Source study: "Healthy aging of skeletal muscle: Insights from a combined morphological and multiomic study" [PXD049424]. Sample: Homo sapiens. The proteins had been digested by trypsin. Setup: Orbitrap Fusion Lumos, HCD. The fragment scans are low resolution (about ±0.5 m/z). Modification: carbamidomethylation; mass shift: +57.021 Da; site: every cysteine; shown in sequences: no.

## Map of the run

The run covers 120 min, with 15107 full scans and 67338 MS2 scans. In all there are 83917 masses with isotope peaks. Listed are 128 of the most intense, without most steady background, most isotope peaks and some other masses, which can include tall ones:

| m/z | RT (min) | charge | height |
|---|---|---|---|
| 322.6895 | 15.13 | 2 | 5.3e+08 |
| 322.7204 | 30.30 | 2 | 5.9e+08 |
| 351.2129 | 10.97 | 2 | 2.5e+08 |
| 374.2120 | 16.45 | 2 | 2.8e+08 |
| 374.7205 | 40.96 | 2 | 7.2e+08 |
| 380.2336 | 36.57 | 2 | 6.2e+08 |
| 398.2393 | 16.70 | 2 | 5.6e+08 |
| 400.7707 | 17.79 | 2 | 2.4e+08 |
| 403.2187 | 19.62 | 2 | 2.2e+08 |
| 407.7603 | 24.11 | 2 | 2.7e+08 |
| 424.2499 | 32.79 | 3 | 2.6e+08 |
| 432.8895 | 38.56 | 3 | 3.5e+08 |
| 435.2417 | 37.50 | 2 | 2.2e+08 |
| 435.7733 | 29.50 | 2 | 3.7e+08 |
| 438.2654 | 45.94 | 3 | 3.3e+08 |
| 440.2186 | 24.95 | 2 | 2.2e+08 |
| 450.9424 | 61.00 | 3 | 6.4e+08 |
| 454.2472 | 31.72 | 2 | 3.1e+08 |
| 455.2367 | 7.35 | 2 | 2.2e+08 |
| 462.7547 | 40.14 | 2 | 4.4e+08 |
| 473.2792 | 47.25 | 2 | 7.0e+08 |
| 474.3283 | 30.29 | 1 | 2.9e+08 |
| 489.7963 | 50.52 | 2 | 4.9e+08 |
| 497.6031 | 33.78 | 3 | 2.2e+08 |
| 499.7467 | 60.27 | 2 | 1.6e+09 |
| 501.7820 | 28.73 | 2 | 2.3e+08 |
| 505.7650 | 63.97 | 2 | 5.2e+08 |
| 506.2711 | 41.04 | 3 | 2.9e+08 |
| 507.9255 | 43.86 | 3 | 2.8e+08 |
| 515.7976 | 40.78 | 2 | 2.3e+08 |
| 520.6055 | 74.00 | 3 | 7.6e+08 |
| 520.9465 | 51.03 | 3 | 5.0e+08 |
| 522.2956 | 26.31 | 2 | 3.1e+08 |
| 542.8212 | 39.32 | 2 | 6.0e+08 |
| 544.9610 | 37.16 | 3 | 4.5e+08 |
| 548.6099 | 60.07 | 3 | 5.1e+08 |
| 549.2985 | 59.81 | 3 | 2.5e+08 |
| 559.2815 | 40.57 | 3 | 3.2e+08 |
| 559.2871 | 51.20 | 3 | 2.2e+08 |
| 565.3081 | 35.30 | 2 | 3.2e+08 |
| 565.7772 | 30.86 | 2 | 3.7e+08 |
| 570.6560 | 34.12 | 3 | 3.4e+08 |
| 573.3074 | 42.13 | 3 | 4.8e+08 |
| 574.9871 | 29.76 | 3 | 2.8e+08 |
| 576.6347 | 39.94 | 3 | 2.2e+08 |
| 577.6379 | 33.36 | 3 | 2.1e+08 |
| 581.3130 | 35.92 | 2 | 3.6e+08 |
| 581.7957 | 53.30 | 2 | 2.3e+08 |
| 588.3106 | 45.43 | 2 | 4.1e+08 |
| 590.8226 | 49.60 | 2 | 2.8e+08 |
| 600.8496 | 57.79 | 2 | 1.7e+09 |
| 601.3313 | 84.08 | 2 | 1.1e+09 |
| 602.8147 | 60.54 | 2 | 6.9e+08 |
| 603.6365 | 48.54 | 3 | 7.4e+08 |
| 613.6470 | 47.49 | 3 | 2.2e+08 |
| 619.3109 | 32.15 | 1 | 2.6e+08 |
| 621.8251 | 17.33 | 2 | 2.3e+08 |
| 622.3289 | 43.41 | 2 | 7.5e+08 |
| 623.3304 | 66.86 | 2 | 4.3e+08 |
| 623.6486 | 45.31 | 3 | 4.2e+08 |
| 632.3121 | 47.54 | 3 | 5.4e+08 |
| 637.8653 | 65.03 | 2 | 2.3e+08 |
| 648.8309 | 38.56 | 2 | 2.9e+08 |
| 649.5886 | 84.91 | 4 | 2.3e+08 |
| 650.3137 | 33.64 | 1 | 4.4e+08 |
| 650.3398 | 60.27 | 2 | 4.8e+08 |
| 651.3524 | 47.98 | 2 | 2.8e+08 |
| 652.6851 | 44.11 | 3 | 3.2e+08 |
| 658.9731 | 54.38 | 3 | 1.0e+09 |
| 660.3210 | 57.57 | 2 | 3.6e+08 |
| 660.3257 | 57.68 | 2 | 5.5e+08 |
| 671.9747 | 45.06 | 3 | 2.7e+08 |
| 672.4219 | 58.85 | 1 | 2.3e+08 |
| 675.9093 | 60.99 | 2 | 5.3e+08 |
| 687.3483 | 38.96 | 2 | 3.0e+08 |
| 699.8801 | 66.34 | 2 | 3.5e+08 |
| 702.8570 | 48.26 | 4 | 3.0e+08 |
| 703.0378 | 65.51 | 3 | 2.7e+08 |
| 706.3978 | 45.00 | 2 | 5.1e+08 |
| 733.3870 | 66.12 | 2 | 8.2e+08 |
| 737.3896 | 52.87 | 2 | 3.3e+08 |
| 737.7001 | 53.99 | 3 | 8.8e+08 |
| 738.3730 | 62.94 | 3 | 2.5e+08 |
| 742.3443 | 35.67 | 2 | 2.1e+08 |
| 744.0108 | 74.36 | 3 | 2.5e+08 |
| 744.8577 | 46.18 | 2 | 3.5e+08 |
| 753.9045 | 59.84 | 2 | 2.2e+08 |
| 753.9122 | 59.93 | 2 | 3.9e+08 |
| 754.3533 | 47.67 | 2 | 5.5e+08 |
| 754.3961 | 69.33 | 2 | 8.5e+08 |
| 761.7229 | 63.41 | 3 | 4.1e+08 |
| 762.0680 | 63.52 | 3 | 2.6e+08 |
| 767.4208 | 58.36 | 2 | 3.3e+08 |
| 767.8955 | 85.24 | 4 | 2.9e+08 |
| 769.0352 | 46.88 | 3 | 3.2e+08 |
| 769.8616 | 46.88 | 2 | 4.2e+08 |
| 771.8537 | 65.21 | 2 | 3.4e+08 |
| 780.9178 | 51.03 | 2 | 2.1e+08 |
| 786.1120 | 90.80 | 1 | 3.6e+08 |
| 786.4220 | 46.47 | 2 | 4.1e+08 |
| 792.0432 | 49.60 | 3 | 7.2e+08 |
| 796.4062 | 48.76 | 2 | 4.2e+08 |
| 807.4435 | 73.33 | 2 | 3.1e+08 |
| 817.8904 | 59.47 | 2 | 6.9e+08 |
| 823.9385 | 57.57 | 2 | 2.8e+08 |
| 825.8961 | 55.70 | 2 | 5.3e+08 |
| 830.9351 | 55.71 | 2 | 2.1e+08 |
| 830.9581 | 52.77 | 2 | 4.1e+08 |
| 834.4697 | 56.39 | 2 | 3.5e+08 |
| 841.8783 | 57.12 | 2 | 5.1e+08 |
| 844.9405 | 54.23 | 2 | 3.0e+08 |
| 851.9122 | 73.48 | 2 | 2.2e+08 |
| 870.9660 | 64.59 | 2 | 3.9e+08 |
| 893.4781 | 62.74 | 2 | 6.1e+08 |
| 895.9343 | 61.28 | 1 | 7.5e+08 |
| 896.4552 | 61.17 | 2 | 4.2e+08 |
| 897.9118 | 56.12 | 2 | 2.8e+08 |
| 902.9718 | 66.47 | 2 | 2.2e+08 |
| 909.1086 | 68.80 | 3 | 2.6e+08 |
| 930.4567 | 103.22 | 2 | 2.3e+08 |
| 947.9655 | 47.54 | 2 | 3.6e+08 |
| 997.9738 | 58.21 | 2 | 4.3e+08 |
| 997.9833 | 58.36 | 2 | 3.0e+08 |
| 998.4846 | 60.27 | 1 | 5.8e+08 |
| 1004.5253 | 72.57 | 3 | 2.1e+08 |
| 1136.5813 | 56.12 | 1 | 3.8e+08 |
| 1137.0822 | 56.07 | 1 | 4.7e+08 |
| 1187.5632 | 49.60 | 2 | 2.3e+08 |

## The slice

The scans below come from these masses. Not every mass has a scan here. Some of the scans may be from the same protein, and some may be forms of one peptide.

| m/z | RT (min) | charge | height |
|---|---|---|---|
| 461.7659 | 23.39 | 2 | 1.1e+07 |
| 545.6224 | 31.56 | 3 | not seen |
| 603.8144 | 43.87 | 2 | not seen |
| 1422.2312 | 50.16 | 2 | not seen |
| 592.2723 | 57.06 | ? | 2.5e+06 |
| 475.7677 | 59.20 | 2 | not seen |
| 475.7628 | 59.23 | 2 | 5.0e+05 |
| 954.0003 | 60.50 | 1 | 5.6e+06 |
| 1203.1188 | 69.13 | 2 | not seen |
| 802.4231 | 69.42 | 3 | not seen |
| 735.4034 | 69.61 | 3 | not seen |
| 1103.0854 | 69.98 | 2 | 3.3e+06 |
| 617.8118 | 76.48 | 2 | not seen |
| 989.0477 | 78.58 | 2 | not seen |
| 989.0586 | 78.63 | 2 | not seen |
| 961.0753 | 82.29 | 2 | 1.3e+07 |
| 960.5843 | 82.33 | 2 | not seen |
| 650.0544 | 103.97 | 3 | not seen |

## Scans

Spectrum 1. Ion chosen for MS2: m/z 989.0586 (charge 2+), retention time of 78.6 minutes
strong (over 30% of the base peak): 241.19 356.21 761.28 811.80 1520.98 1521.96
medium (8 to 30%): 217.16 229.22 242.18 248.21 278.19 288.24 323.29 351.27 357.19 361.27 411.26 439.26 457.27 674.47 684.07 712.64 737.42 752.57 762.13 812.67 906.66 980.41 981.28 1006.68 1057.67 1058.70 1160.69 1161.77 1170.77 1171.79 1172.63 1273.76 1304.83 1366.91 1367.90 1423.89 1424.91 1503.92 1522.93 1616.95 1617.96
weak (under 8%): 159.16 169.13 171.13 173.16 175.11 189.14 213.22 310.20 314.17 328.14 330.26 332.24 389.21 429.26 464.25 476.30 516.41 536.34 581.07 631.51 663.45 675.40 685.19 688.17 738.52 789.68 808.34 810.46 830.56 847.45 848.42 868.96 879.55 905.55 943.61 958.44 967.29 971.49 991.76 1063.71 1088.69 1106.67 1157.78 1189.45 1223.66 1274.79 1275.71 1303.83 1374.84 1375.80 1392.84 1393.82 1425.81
Sequence: (fo)-VLDTPGPVLNLRPTDITK (90%)
Peak labels: 761.28 y14 2+, 1521.96 y14 isotope, 1520.98 y14, 356.21 b3, 811.80 y15 2+, 241.19 b2, 980.41 precursor-H2O 2+, 248.21 y2, 1423.89 y13, 1424.91 y13 isotope, 457.27 b4, 684.07 y12 2+, 1366.91 y12, 1170.77 y10, 1367.90 y12 isotope, 361.27 y3, 1057.67 y9, 439.26 b4-H2O, 1617.96 b15 isotope, 1616.95 b15, 357.19 b3 isotope, 674.47 y6, 1171.79 y10 isotope, 712.64 y13 2+, 1503.92 y14-NH3, 830.56 y7, 943.61 y8, 476.30 y4, 1303.83 b12, 429.26 a4, 536.34 b5-H2O, 213.22 a2

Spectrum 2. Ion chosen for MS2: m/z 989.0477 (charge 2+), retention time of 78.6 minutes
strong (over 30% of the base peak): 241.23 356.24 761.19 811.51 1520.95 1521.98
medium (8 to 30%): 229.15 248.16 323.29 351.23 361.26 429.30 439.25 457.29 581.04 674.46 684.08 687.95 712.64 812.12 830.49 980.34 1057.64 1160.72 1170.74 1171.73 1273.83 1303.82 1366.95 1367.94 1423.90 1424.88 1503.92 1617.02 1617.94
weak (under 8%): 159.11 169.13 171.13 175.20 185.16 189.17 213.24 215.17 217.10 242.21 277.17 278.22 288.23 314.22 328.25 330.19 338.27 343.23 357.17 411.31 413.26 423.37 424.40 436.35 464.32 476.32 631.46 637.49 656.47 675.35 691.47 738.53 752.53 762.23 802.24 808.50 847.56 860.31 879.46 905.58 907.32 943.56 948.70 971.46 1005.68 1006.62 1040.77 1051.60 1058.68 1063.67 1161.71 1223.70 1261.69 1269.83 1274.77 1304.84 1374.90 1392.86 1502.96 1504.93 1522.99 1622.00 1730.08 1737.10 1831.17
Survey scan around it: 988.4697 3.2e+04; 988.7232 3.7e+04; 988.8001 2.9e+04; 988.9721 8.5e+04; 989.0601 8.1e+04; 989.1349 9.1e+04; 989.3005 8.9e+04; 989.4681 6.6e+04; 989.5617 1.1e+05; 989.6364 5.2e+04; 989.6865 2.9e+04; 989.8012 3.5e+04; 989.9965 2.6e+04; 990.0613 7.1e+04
The same precursor as scan 1 and at about the same time. Recurring here: that scan's y10, y12, y12 2+, y13, y13 2+, y14, y14 2+ and y15 2+.
Sequence: (fo)-VLDTPGPVLNLRPTDITK (85%); else another sequence or form (15%)
Peak labels: 1520.95 y14, 761.19 y14 2+, 356.24 b3, 1521.98 y14 isotope, 241.23 b2, 811.51 y15 2+, 1366.95 y12, 1170.74 y10, 1423.90 y13, 980.34 precursor-H2O 2+, 248.16 y2, 1057.64 y9, 1617.02 b15, 457.29 b4, 361.26 y3, 1424.88 y13 isotope, 674.46 y6, 684.08 y12 2+, 1367.94 y12 isotope, 712.64 y13 2+, 439.25 b4-H2O, 429.30 a4, 1617.94 b15 isotope, 1503.92 y14-NH3, 1171.73 y10 isotope, 830.49 y7, 1303.82 b12, 357.17 b3 isotope, 943.56 y8, 1269.83 y11, 1058.68 y9 isotope, 1622.00 y15, 675.35 y6 isotope, 1730.08 b16, 1006.62 a10, 328.25 a3, 1502.96 y14-H2O, 476.32 y4, 338.27 b3-H2O, 1304.84 b12 isotope, 1504.93 y14-NH3 isotope, 213.24 a2, 343.23 y3-H2O, 1831.17 b17, 656.47 y6-H2O, 1737.10 y16

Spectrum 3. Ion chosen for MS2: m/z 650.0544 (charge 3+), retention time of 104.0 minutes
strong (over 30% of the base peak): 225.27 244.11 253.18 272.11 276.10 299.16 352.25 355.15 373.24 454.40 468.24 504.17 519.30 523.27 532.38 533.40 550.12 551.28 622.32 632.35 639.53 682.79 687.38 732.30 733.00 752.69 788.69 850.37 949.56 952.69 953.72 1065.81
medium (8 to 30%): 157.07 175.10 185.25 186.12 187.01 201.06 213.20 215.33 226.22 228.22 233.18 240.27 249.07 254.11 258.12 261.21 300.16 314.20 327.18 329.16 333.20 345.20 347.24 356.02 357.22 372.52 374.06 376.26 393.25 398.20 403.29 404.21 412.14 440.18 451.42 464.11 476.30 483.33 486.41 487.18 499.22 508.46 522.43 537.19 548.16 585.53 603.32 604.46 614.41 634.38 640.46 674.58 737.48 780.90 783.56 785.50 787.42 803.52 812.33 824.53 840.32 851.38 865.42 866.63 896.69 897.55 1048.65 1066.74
Sequence: (fo)-AGDTIVLNAISILGKPLPK (85%); else another sequence or form (15%)
Peak labels: 732.30 y14 2+, 373.24 b4, 244.11 y2 or a3, 639.53 y6, 1065.81 y10, 952.69 y9, 533.40 y10 2+, 272.11 b3, 682.79 y13 2+, 752.69 y7, 454.40 y4, 788.69 y15 2+, 357.22 y3, 157.07 b2, 640.46 y6 isotope, 345.20 a4, 374.06 b4 isotope, 1066.74 y10 isotope, 896.69 y17 2+

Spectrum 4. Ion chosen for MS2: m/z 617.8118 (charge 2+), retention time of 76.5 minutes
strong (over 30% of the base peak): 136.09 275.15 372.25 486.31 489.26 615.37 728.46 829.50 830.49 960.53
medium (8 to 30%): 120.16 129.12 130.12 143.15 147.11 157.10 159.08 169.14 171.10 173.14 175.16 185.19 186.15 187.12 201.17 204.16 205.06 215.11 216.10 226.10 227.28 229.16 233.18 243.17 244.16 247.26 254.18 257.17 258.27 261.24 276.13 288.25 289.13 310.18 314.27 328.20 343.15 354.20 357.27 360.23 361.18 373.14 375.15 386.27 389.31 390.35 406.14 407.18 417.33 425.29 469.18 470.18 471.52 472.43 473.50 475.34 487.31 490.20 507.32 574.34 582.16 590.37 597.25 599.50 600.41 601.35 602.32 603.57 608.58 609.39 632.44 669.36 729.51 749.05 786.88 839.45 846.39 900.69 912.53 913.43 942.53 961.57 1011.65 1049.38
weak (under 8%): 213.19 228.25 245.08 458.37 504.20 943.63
Sequence: (fo)-FVMTIENPAGK (85%); else another sequence or form (15%)
Peak labels: 829.50 y8, 372.25 y4, 275.15 b2 or y3, 615.37 y6, 728.46 y7, 489.26 b4-H2O, 486.31 y5, 830.49 y8 isotope, 960.53 y9, 187.12 y2-NH3, 204.16 y2, 729.51 y7 isotope, 129.12 y1-H2O, 120.16 F immonium, 406.14 b3, 961.57 y9 isotope, 942.53 b8-H2O or y9-H2O, 602.32 b5-H2O, 487.31 y5 isotope, 373.14 y4 isotope, 490.20 b4-H2O isotope, 507.32 b4, 247.26 a2, 147.11 y1, 257.17 b2-H2O or y3-H2O, 846.39 b7-NH3

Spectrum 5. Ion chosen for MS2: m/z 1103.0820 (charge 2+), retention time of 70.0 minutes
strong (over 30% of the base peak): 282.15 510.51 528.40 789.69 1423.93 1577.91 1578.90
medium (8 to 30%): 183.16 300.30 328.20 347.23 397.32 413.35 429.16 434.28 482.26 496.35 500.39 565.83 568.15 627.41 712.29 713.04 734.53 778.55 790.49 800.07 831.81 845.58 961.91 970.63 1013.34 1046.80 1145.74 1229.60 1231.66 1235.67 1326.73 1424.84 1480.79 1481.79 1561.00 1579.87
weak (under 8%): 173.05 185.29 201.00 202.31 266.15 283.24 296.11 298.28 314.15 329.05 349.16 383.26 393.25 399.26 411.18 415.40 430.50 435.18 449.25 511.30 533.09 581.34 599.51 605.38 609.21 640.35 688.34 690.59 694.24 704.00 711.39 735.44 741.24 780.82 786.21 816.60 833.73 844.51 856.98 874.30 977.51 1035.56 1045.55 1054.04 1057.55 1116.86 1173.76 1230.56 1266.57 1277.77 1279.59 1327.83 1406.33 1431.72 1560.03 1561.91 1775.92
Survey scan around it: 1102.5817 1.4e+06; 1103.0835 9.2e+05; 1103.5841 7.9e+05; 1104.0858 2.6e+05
Sequence: VTVLDVPGPPGPVEISN(deam)VSAEK (95%)
Peak labels: 1578.90 y16, 510.51 b5-H2O, 789.69 y16 2+, 528.40 b5, 282.15 b3-H2O, 1579.87 y16 isotope, 713.04 y14 2+, 1424.84 y14, 627.41 b6, 347.23 y3, 1481.79 y15, 434.28 y4, 413.35 b4, 183.16 b2-H2O, 500.39 a5, 300.30 b3, 599.51 a6, 977.51 y9, 735.44 y7, 1173.76 y11, 1775.92 y18-NH3

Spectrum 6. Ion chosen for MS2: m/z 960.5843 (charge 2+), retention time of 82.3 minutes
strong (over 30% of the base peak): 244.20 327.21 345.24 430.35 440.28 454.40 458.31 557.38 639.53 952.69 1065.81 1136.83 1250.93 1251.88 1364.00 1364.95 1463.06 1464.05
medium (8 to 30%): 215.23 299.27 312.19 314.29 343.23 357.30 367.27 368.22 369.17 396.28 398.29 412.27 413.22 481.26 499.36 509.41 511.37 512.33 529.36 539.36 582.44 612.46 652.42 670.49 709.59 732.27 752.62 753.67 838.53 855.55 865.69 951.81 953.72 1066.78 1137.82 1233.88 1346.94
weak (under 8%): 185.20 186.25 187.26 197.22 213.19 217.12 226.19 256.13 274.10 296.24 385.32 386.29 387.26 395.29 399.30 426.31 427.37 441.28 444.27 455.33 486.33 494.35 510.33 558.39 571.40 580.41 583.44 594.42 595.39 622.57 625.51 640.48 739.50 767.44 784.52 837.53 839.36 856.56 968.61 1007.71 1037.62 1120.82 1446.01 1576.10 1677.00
Compared with scan 3, this peptide measures about 27.99 Da lighter. The peaks in common include scan 3's y3, y4, y6, y7, y9, y10 and y14 2+. Shifted by that mass: that scan's b4 to 345.24.
Sequence: AGDTIVLNAISILGKPLPK (99%)
Peak labels: 1364.00 y13, 1250.93 y12, 952.69 y9, 1463.06 y14, 244.20 b3 or y2, 454.40 y4, 1364.95 y13 isotope, 1065.81 y10, 1136.83 y11, 458.31 b5, 345.24 b4, 440.28 b5-H2O, 1251.88 y12 isotope, 1464.05 y14 isotope, 639.53 y6, 430.35 a5, 327.21 b4-H2O, 557.38 b6, 752.62 y7, 855.55 b9, 539.36 b6-H2O, 953.72 y9 isotope, 1137.82 y11 isotope, 1066.78 y10 isotope, 670.49 b7, 582.44 y5, 865.69 y8, 529.36 a6, 838.53 b9-NH3, 1346.94 y13-NH3, 1233.88 y12-NH3, 951.81 precursor-H2O 2+, 732.27 y14 2+, 652.42 b7-H2O, 753.67 y7 isotope, 357.30 y3, 968.61 b10, 640.48 y6 isotope, 455.33 y4 isotope, 767.44 b8-NH3, 837.53 b9-H2O, 1446.01 y14-NH3, 839.36 b9-NH3 isotope, 856.56 b9 isotope, 784.52 b8, 1576.10 y15, 622.57 y6-NH3, 1037.62 b11-H2O, 226.19 b3-H2O, 583.44 y5 isotope, 1677.00 b17, 558.39 b6 isotope

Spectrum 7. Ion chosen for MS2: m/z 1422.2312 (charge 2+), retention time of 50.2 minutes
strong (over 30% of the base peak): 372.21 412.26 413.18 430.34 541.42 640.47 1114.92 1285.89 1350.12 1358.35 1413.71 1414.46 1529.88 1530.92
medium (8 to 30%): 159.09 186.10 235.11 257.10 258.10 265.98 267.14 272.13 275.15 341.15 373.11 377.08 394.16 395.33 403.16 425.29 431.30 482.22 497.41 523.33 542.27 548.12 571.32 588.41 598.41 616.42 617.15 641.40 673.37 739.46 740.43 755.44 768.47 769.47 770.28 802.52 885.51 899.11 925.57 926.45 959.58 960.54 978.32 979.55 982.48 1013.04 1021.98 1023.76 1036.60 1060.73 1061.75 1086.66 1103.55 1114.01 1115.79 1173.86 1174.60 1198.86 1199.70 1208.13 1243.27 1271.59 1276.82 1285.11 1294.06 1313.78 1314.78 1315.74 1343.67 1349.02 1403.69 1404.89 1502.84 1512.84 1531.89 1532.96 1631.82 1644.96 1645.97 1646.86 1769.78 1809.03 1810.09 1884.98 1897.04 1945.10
Sequence: SASLAWGKPHYDGGLEITGYVVEHQK selected as M+1 (90%)
Peak labels: 412.26 y3, 1530.92 y14 isotope, 1529.88 y14, 430.34 b5, 541.42 y4, 640.47 y5, 413.18 y3 isotope, 1314.78 b12 isotope, 1313.78 b12, 1060.73 y9, 616.42 b6, 1173.86 y10, 673.37 b7, 598.41 b6-H2O, 588.41 a6, 523.33 y4-H2O, 959.58 y8, 739.46 y6, 1644.96 y15, 431.30 b5 isotope, 542.27 y4 isotope, 1945.10 y17, 275.15 y2, 885.51 y7-NH3, 1645.97 y15 isotope, 1512.84 y14-NH3 or a15

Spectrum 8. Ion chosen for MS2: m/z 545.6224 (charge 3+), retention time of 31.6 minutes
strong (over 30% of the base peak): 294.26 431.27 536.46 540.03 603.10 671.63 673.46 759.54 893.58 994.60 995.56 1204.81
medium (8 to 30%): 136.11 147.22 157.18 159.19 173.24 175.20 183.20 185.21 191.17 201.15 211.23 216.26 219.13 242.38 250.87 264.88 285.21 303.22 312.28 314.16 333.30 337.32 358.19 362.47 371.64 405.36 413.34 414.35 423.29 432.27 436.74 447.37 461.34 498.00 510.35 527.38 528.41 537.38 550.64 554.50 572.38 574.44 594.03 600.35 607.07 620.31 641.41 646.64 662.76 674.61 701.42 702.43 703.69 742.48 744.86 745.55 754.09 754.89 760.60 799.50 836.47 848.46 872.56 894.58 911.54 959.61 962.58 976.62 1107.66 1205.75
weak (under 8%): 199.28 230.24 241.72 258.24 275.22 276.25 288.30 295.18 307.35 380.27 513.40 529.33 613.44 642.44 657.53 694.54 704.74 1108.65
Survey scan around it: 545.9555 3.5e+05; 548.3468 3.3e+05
Sequence: KTGGSPITGYHLEFK (99%)
Peak labels: 994.60 y8, 893.58 y7, 294.26 y2, 431.27 b5, 603.10 y10 2+, 995.56 y8 isotope, 540.03 precursor-H2O 3+, 673.46 y5, 1204.81 y10, 536.46 y4, 671.63 b13 2+, 528.41 b6, 498.00 y8 2+, 641.41 b7, 550.64 b11 2+, 754.09 y14 2+, 147.22 y1, 703.69 y13 2+, 413.34 b5-H2O, 894.58 y7 isotope, 136.11 Y immonium, 1205.75 y10 isotope, 962.58 b10, 836.47 y6, 337.32 y5 2+, 1107.66 y9, 646.64 y11 2+, 799.50 b9, 423.29 y3, 607.07 b12 2+, 432.27 b5 isotope, 405.36 y3-H2O or b12 3+, 264.88 b6 2+, 216.26 b5 2+, 537.38 y4 isotope, 447.37 y7 2+, 674.61 y5 isotope, 312.28 b7-H2O 2+, 554.50 y9 2+, 742.48 b8, 510.35 b6-H2O, 1108.65 y9 isotope, 230.24 b2, 694.54 y13-H2O 2+, 642.44 b7 isotope, 529.33 b6 isotope

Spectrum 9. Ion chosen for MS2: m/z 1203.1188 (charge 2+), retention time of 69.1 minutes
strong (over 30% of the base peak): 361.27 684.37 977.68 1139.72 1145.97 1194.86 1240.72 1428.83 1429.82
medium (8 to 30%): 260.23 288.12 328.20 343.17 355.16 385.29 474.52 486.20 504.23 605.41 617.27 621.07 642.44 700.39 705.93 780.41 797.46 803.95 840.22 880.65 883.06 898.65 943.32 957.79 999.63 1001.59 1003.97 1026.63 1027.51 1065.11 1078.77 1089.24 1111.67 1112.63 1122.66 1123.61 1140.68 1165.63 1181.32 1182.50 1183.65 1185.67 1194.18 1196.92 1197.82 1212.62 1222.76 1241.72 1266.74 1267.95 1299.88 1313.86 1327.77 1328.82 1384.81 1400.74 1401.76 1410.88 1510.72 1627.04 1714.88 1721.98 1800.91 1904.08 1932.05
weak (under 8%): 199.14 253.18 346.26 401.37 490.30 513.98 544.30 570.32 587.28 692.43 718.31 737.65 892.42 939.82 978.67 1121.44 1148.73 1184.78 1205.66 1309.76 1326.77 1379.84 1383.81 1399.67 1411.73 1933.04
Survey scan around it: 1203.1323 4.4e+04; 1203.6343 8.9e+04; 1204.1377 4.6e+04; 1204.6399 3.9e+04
Sequence: DIRPSDITQITSTPTSSMLTIK (90%)
Peak labels: 1428.83 b13, 1145.97 y21 2+, 977.68 y9, 1139.72 b10, 361.27 y3, 1240.72 b11, 1429.82 b13 isotope, 684.37 b6, 1194.18 precursor-H2O 2+, 1111.67 a10, 260.23 y2, 1026.63 b9, 474.52 y4, 1140.68 b10 isotope, 1089.24 y20 2+, 1327.77 b12, 1266.74 y12, 385.29 b3, 797.46 b7, 1627.04 b15, 1932.05 b18, 1410.88 b13-H2O, 1721.98 y16, 605.41 y5, 1165.63 y11, 1027.51 b9 isotope, 621.07 b11 2+, 898.65 b8, 1078.77 y10, 880.65 y8, 1800.91 b17, 1328.82 b12 isotope, 1222.76 b11-H2O, 1241.72 b11 isotope, 780.41 b7-NH3, 1122.66 b10-NH3, 978.67 y9 isotope, 1933.04 b18 isotope, 1379.84 y13, 1148.73 y11-NH3, 1309.76 b12-H2O, 692.43 y6

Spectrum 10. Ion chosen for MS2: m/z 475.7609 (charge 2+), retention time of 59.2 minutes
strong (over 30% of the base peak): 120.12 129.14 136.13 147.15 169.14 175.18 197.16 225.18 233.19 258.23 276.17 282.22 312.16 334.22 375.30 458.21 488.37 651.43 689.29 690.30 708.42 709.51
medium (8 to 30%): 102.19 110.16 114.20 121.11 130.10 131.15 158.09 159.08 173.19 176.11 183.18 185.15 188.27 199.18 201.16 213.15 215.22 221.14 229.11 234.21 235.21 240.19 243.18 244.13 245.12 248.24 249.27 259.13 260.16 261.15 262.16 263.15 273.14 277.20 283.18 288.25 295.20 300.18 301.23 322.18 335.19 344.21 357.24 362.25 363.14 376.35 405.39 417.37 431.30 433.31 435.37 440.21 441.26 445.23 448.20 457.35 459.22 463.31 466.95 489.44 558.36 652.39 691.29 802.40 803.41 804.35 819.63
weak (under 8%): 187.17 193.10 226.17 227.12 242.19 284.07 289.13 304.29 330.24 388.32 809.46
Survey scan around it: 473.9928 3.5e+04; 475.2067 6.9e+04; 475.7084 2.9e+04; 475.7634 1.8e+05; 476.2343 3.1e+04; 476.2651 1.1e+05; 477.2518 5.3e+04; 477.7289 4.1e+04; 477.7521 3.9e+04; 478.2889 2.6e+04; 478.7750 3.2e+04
Sequence: (fo)-LTGYIVEK (45%); else (fo)-ITGYIVEK (45%)
Mass alone cannot separate the I and L versions.
Peak labels for the first candidate: 708.42 y6, 276.17 y2, 488.37 y4, 147.15 y1, 375.30 y3, 709.51 y6 isotope, 282.22 b3-H2O, 129.14 y1-H2O, 225.18 b2-H2O, 136.13 Y immonium, 651.43 y5, 466.95 precursor-H2O 2+, 243.18 b2, 463.31 b4, 300.18 b3, 376.35 y3 isotope, 652.39 y5 isotope, 445.23 b4-H2O, 215.22 a2, 405.39 y7 2+, 489.44 y4 isotope, 114.20 a1, 558.36 b5-H2O, 357.24 y3-H2O, 809.46 y7

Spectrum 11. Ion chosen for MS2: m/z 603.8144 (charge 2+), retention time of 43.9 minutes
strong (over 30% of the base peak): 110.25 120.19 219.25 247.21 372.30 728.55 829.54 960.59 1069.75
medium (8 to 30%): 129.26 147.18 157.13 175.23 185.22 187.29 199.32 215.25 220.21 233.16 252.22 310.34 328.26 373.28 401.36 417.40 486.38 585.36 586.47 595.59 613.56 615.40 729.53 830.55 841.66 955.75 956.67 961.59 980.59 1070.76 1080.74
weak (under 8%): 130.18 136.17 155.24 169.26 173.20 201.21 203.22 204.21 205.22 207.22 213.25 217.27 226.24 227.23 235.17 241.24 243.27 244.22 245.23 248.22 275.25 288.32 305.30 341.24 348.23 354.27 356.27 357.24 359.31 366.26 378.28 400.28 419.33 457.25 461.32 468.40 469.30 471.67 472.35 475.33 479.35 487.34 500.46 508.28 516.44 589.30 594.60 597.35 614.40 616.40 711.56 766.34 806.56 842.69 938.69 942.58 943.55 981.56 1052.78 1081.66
Compared with scan 4, this peptide measures about 27.99 Da lighter. The peaks in common include scan 4's y1, y2, y4, y5, y6, y7, y8 and y9. Shifted by that mass: that scan's b3 to 378.28, b4 to 479.35.
Sequence: FVMTIENPAGK (99%)
Peak labels: 219.25 a2, 960.59 y9, 247.21 b2, 829.54 y8, 372.30 y4, 728.55 y7, 961.59 y9 isotope, 615.40 y6, 129.26 y1-H2O, 486.38 y5, 830.55 y8 isotope, 187.29 y2-NH3, 729.53 y7 isotope, 147.18 y1, 373.28 y4 isotope, 204.21 y2, 461.32 b4-H2O, 942.58 y9-H2O, 479.35 b4, 616.40 y6 isotope, 354.27 y4-H2O, 597.35 y6-H2O, 487.34 y5 isotope, 469.30 y5-NH3, 275.25 y3, 378.28 b3

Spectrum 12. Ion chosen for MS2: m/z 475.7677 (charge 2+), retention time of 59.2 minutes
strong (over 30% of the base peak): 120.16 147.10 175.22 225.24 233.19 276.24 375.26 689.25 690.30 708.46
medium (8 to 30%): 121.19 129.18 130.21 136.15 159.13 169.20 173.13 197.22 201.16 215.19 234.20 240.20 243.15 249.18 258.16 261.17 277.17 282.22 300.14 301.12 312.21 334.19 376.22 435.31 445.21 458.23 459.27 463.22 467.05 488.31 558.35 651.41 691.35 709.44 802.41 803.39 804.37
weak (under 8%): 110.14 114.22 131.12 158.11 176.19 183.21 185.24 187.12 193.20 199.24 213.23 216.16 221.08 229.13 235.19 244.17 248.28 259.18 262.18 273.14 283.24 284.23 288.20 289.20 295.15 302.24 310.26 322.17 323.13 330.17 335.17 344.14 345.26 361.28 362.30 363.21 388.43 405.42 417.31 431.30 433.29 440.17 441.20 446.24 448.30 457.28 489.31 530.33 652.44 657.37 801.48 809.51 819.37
Sequence: (fo)-LTGYIVEK (40%); else (fo)-ITGYIVEK (40%); else another sequence or form (20%)
Mass alone cannot separate the I and L versions.
Peak labels for the first candidate: 708.46 y6, 276.24 y2, 375.26 y3, 147.10 y1, 225.24 b2-H2O, 651.41 y5, 136.15 Y immonium, 258.16 y2-H2O, 488.31 y4, 709.44 y6 isotope, 282.22 b3-H2O, 467.05 precursor-H2O 2+, 129.18 y1-H2O, 300.14 b3, 243.15 b2, 445.21 b4-H2O, 463.22 b4, 376.22 y3 isotope, 215.19 a2, 558.35 b5-H2O, 652.44 y5 isotope, 114.22 a1, 489.31 y4 isotope, 809.51 y7, 446.24 b4-H2O isotope, 657.37 b6-H2O

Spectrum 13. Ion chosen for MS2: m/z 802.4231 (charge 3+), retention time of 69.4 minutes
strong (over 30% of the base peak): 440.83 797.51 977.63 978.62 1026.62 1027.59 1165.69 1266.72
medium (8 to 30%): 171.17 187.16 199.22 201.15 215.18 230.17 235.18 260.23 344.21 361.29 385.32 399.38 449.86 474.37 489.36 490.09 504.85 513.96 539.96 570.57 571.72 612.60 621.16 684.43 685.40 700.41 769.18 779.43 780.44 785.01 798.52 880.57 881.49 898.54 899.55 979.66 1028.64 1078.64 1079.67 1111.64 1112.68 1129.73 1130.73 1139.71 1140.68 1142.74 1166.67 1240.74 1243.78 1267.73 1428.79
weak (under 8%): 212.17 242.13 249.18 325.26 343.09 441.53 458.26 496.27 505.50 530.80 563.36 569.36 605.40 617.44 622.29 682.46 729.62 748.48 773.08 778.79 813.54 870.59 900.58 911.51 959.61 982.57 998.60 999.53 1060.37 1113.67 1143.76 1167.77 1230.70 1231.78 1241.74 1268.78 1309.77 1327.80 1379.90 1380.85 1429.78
Same neutral mass as scan 9, at another charge and at about the same time. The peaks in common include that scan's y4, y5, y8, y9, y10, y11, y12 and y13.
Sequence: DIRPSDITQITSTPTSSMLTIK (99%)
Peak labels: 977.63 y9, 1026.62 b9, 978.62 y9 isotope, 1027.59 b9 isotope, 797.51 b7, 1165.69 y11, 440.83 y8 2+, 1266.72 y12, 684.43 b6, 621.16 b11 2+, 880.57 y8, 898.54 b8, 1267.73 y12 isotope, 489.36 y9 2+, 1139.71 b10, 1166.67 y11 isotope, 1078.64 y10, 449.86 b8 2+, 513.96 b9 2+, 798.52 b7 isotope, 779.43 y7, 385.32 b3, 570.57 b10 2+, 1140.68 b10 isotope, 685.40 b6 isotope, 474.37 y4, 899.55 b8 isotope, 1079.67 y10 isotope, 361.29 y3, 1240.74 b11, 539.96 y10 2+, 201.15 a2, 1428.79 b13, 399.38 b7 2+, 260.23 y2, 959.61 y9-H2O, 870.59 a8, 998.60 a9, 569.36 b5, 1379.90 y13, 1241.74 b11 isotope, 1429.78 b13 isotope, 1380.85 y13 isotope, 1327.80 b12, 605.40 y5, 1309.77 b12-H2O

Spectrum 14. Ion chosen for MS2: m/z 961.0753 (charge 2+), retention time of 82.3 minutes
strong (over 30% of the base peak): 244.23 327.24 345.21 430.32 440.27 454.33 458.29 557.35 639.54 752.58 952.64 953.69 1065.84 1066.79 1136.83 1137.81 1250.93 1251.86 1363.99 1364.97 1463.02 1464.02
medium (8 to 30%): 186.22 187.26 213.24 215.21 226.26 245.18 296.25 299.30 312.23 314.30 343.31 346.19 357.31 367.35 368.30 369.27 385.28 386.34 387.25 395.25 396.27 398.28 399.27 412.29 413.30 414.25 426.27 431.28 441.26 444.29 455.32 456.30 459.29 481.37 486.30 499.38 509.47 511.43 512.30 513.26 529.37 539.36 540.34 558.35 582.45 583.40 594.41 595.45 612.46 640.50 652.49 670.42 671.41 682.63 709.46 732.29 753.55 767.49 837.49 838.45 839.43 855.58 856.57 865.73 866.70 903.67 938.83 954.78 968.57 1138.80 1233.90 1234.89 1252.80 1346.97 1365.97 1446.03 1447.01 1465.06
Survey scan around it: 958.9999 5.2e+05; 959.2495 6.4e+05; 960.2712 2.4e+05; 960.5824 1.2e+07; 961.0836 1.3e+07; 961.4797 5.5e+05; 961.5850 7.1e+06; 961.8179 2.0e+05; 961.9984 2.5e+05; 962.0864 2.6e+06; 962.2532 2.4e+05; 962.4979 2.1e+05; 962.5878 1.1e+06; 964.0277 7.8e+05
Against scan 6, this peptide measures about 0.98 Da heavier. Shared peaks include that scan's y3, y4, y5, y6, y7, y8, y10 and y11.
Sequence: AGDTIVLN(deam)AISILGKPLPK (55%); else AGDTIVLNAISILGKPLPK selected as M+1 (25%); else another sequence or form (20%)
A deamidated peptide is hard to tell from a heavier isotope of the unmodified one.
Peak labels for the first candidate: 1364.97 y13, 1251.86 y12, 244.23 y2, 1464.02 y14, 454.33 y4, 458.29 b5, 440.27 b5-H2O, 1065.84 y10, 345.21 b4, 1136.83 y11, 430.32 a5, 327.24 b4-H2O, 639.54 y6, 557.35 b6, 1137.81 y11 isotope, 1066.79 y10 isotope, 752.58 y7, 539.36 b6-H2O, 1252.80 y12 isotope, 1365.97 y13 isotope, 1465.06 y14 isotope, 670.42 b7, 459.29 b5 isotope, 455.32 y4 isotope, 865.73 y8, 582.45 y5, 640.50 y6 isotope, 753.55 y7 isotope, 529.37 a6, 558.35 b6 isotope, 838.45 b9-H2O, 441.26 b5-H2O isotope, 652.49 b7-H2O, 226.26 y2-H2O or b3-H2O, 767.49 b8-H2O, 1346.97 y13-H2O, 357.31 y3, 540.34 b6-H2O isotope, 866.70 y8 isotope, 671.41 b7 isotope, 1446.03 y14-H2O

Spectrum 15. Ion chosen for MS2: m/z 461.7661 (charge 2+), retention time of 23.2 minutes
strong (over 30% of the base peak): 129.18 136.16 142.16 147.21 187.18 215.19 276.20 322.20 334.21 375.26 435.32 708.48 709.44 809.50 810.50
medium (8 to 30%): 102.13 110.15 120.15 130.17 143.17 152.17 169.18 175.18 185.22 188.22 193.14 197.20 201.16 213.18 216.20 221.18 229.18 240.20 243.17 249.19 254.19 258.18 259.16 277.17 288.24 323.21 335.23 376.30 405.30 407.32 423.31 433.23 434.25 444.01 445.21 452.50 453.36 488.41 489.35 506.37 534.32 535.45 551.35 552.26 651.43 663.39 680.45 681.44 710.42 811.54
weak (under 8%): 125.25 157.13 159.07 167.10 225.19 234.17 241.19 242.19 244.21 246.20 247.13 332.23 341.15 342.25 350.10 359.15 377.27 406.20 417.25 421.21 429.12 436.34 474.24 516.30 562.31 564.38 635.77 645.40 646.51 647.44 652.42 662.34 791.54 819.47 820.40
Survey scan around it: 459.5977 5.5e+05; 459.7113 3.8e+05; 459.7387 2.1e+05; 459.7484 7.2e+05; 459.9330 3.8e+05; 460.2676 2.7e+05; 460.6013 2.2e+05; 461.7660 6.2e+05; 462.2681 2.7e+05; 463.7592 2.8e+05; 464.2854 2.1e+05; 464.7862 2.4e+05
Sequence: LTGYIVEK (50%); else ITGYIVEK (50%)
Mass alone cannot separate the I and L versions.
Peak labels for the first candidate: 187.18 a2, 809.50 y7, 708.48 y6, 375.26 y3, 215.19 b2, 147.21 y1, 129.18 y1-H2O, 276.20 y2, 136.16 Y immonium, 435.32 b4, 258.18 y2-H2O, 488.41 y4, 405.30 y7 2+, 651.43 y5, 197.20 b2-H2O, 254.19 b3-H2O, 417.25 b4-H2O, 791.54 y7-H2O, 652.42 y5 isotope, 647.44 b6, 436.34 b4 isotope

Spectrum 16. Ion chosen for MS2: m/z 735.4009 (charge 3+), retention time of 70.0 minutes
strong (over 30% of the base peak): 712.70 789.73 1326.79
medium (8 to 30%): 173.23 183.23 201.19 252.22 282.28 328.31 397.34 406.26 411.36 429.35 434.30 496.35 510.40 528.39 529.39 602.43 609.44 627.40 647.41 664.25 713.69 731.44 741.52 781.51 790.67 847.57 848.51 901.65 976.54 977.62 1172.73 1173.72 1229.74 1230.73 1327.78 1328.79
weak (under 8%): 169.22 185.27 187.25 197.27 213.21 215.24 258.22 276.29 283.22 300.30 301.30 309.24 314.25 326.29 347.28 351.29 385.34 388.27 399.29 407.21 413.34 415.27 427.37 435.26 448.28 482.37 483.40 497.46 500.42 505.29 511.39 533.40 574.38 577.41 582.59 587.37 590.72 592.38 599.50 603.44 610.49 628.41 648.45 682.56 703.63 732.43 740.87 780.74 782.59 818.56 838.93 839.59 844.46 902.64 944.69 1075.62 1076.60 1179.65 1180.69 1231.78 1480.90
Compared with scan 5, this peptide measures about 0.97 Da lighter. The peaks in common include scan 5's b3, b4, b5, b6, y3, y4, y14 2+ and y16 2+.
Sequence: VTVLDVPGPPGPVEISNVSAEK (99%)
Peak labels: 712.70 y14 2+, 789.73 y16 2+, 1326.79 y13, 282.28 b3-H2O, 1327.78 y13 isotope, 510.40 b5-H2O, 528.39 b5, 976.54 y9, 1172.73 y11, 847.57 y8, 434.30 y4, 664.25 y13 2+, 1229.74 y12, 627.40 b6, 201.19 b2, 609.44 b6-H2O, 977.62 y9 isotope, 173.23 a2, 781.51 b8, 1173.72 y11 isotope, 183.23 b2-H2O, 1230.73 y12 isotope, 647.41 y6, 848.51 y8 isotope, 529.39 b5 isotope, 300.30 b3, 740.87 y15 2+, 782.59 b8 isotope, 1075.62 y10, 347.28 y3, 628.41 b6 isotope, 533.40 y5, 610.49 b6-H2O isotope, 413.34 b4, 511.39 b5-H2O isotope, 276.29 y2, 435.26 y4 isotope, 258.22 y2-H2O, 385.34 a4, 1076.60 y10 isotope, 500.42 a5, 838.93 y17 2+, 648.45 y6 isotope, 1480.90 y15, 599.50 a6

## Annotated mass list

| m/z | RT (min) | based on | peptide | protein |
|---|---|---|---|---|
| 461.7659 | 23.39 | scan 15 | LTGYIVEK (I or L uncertain) | TTN |
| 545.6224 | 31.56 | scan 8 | KTGGSPITGYHLEFK | TTN |
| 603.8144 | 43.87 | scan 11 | FVMTIENPAGK | TTN |
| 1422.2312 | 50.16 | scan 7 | SASLAWGKPHYDGGLEITGYVVEHQK selected as M+1 | TTN |
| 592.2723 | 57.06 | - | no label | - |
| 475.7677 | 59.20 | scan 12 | (fo)-LTGYIVEK (I or L uncertain) | TTN |
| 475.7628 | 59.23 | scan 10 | (fo)-LTGYIVEK (I or L uncertain) | TTN |
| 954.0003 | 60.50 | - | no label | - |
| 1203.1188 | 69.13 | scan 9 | DIRPSDITQITSTPTSSMLTIK | TTN |
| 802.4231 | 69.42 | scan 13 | DIRPSDITQITSTPTSSMLTIK | TTN |
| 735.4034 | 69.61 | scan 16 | VTVLDVPGPPGPVEISNVSAEK | TTN |
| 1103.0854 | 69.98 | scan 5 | VTVLDVPGPPGPVEISN(deam)VSAEK | TTN |
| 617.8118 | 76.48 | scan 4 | (fo)-FVMTIENPAGK | TTN |
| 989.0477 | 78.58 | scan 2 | (fo)-VLDTPGPVLNLRPTDITK | TTN |
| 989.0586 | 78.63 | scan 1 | (fo)-VLDTPGPVLNLRPTDITK | TTN |
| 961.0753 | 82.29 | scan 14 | AGDTIVLN(deam)AISILGKPLPK (uncertain) | TTN, if the peptide is right |
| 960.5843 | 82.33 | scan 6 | AGDTIVLNAISILGKPLPK | TTN |
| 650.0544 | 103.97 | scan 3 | (fo)-AGDTIVLNAISILGKPLPK | TTN |

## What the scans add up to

- Scans 1, 2, 3, 4, 5, 6, 7, 8, 9, 10, 11, 12, 13, 15 and 16: 8 peptides of Titin (TTN, Q8WZ42). These scans cover residues 21128-21142, 21232-21239, 21319-21337, 21346-21367, 21394-21415, 21615-21640, 21772-21782 and 21791-21808 of its 34350 residues. Scan 14 may belong here too.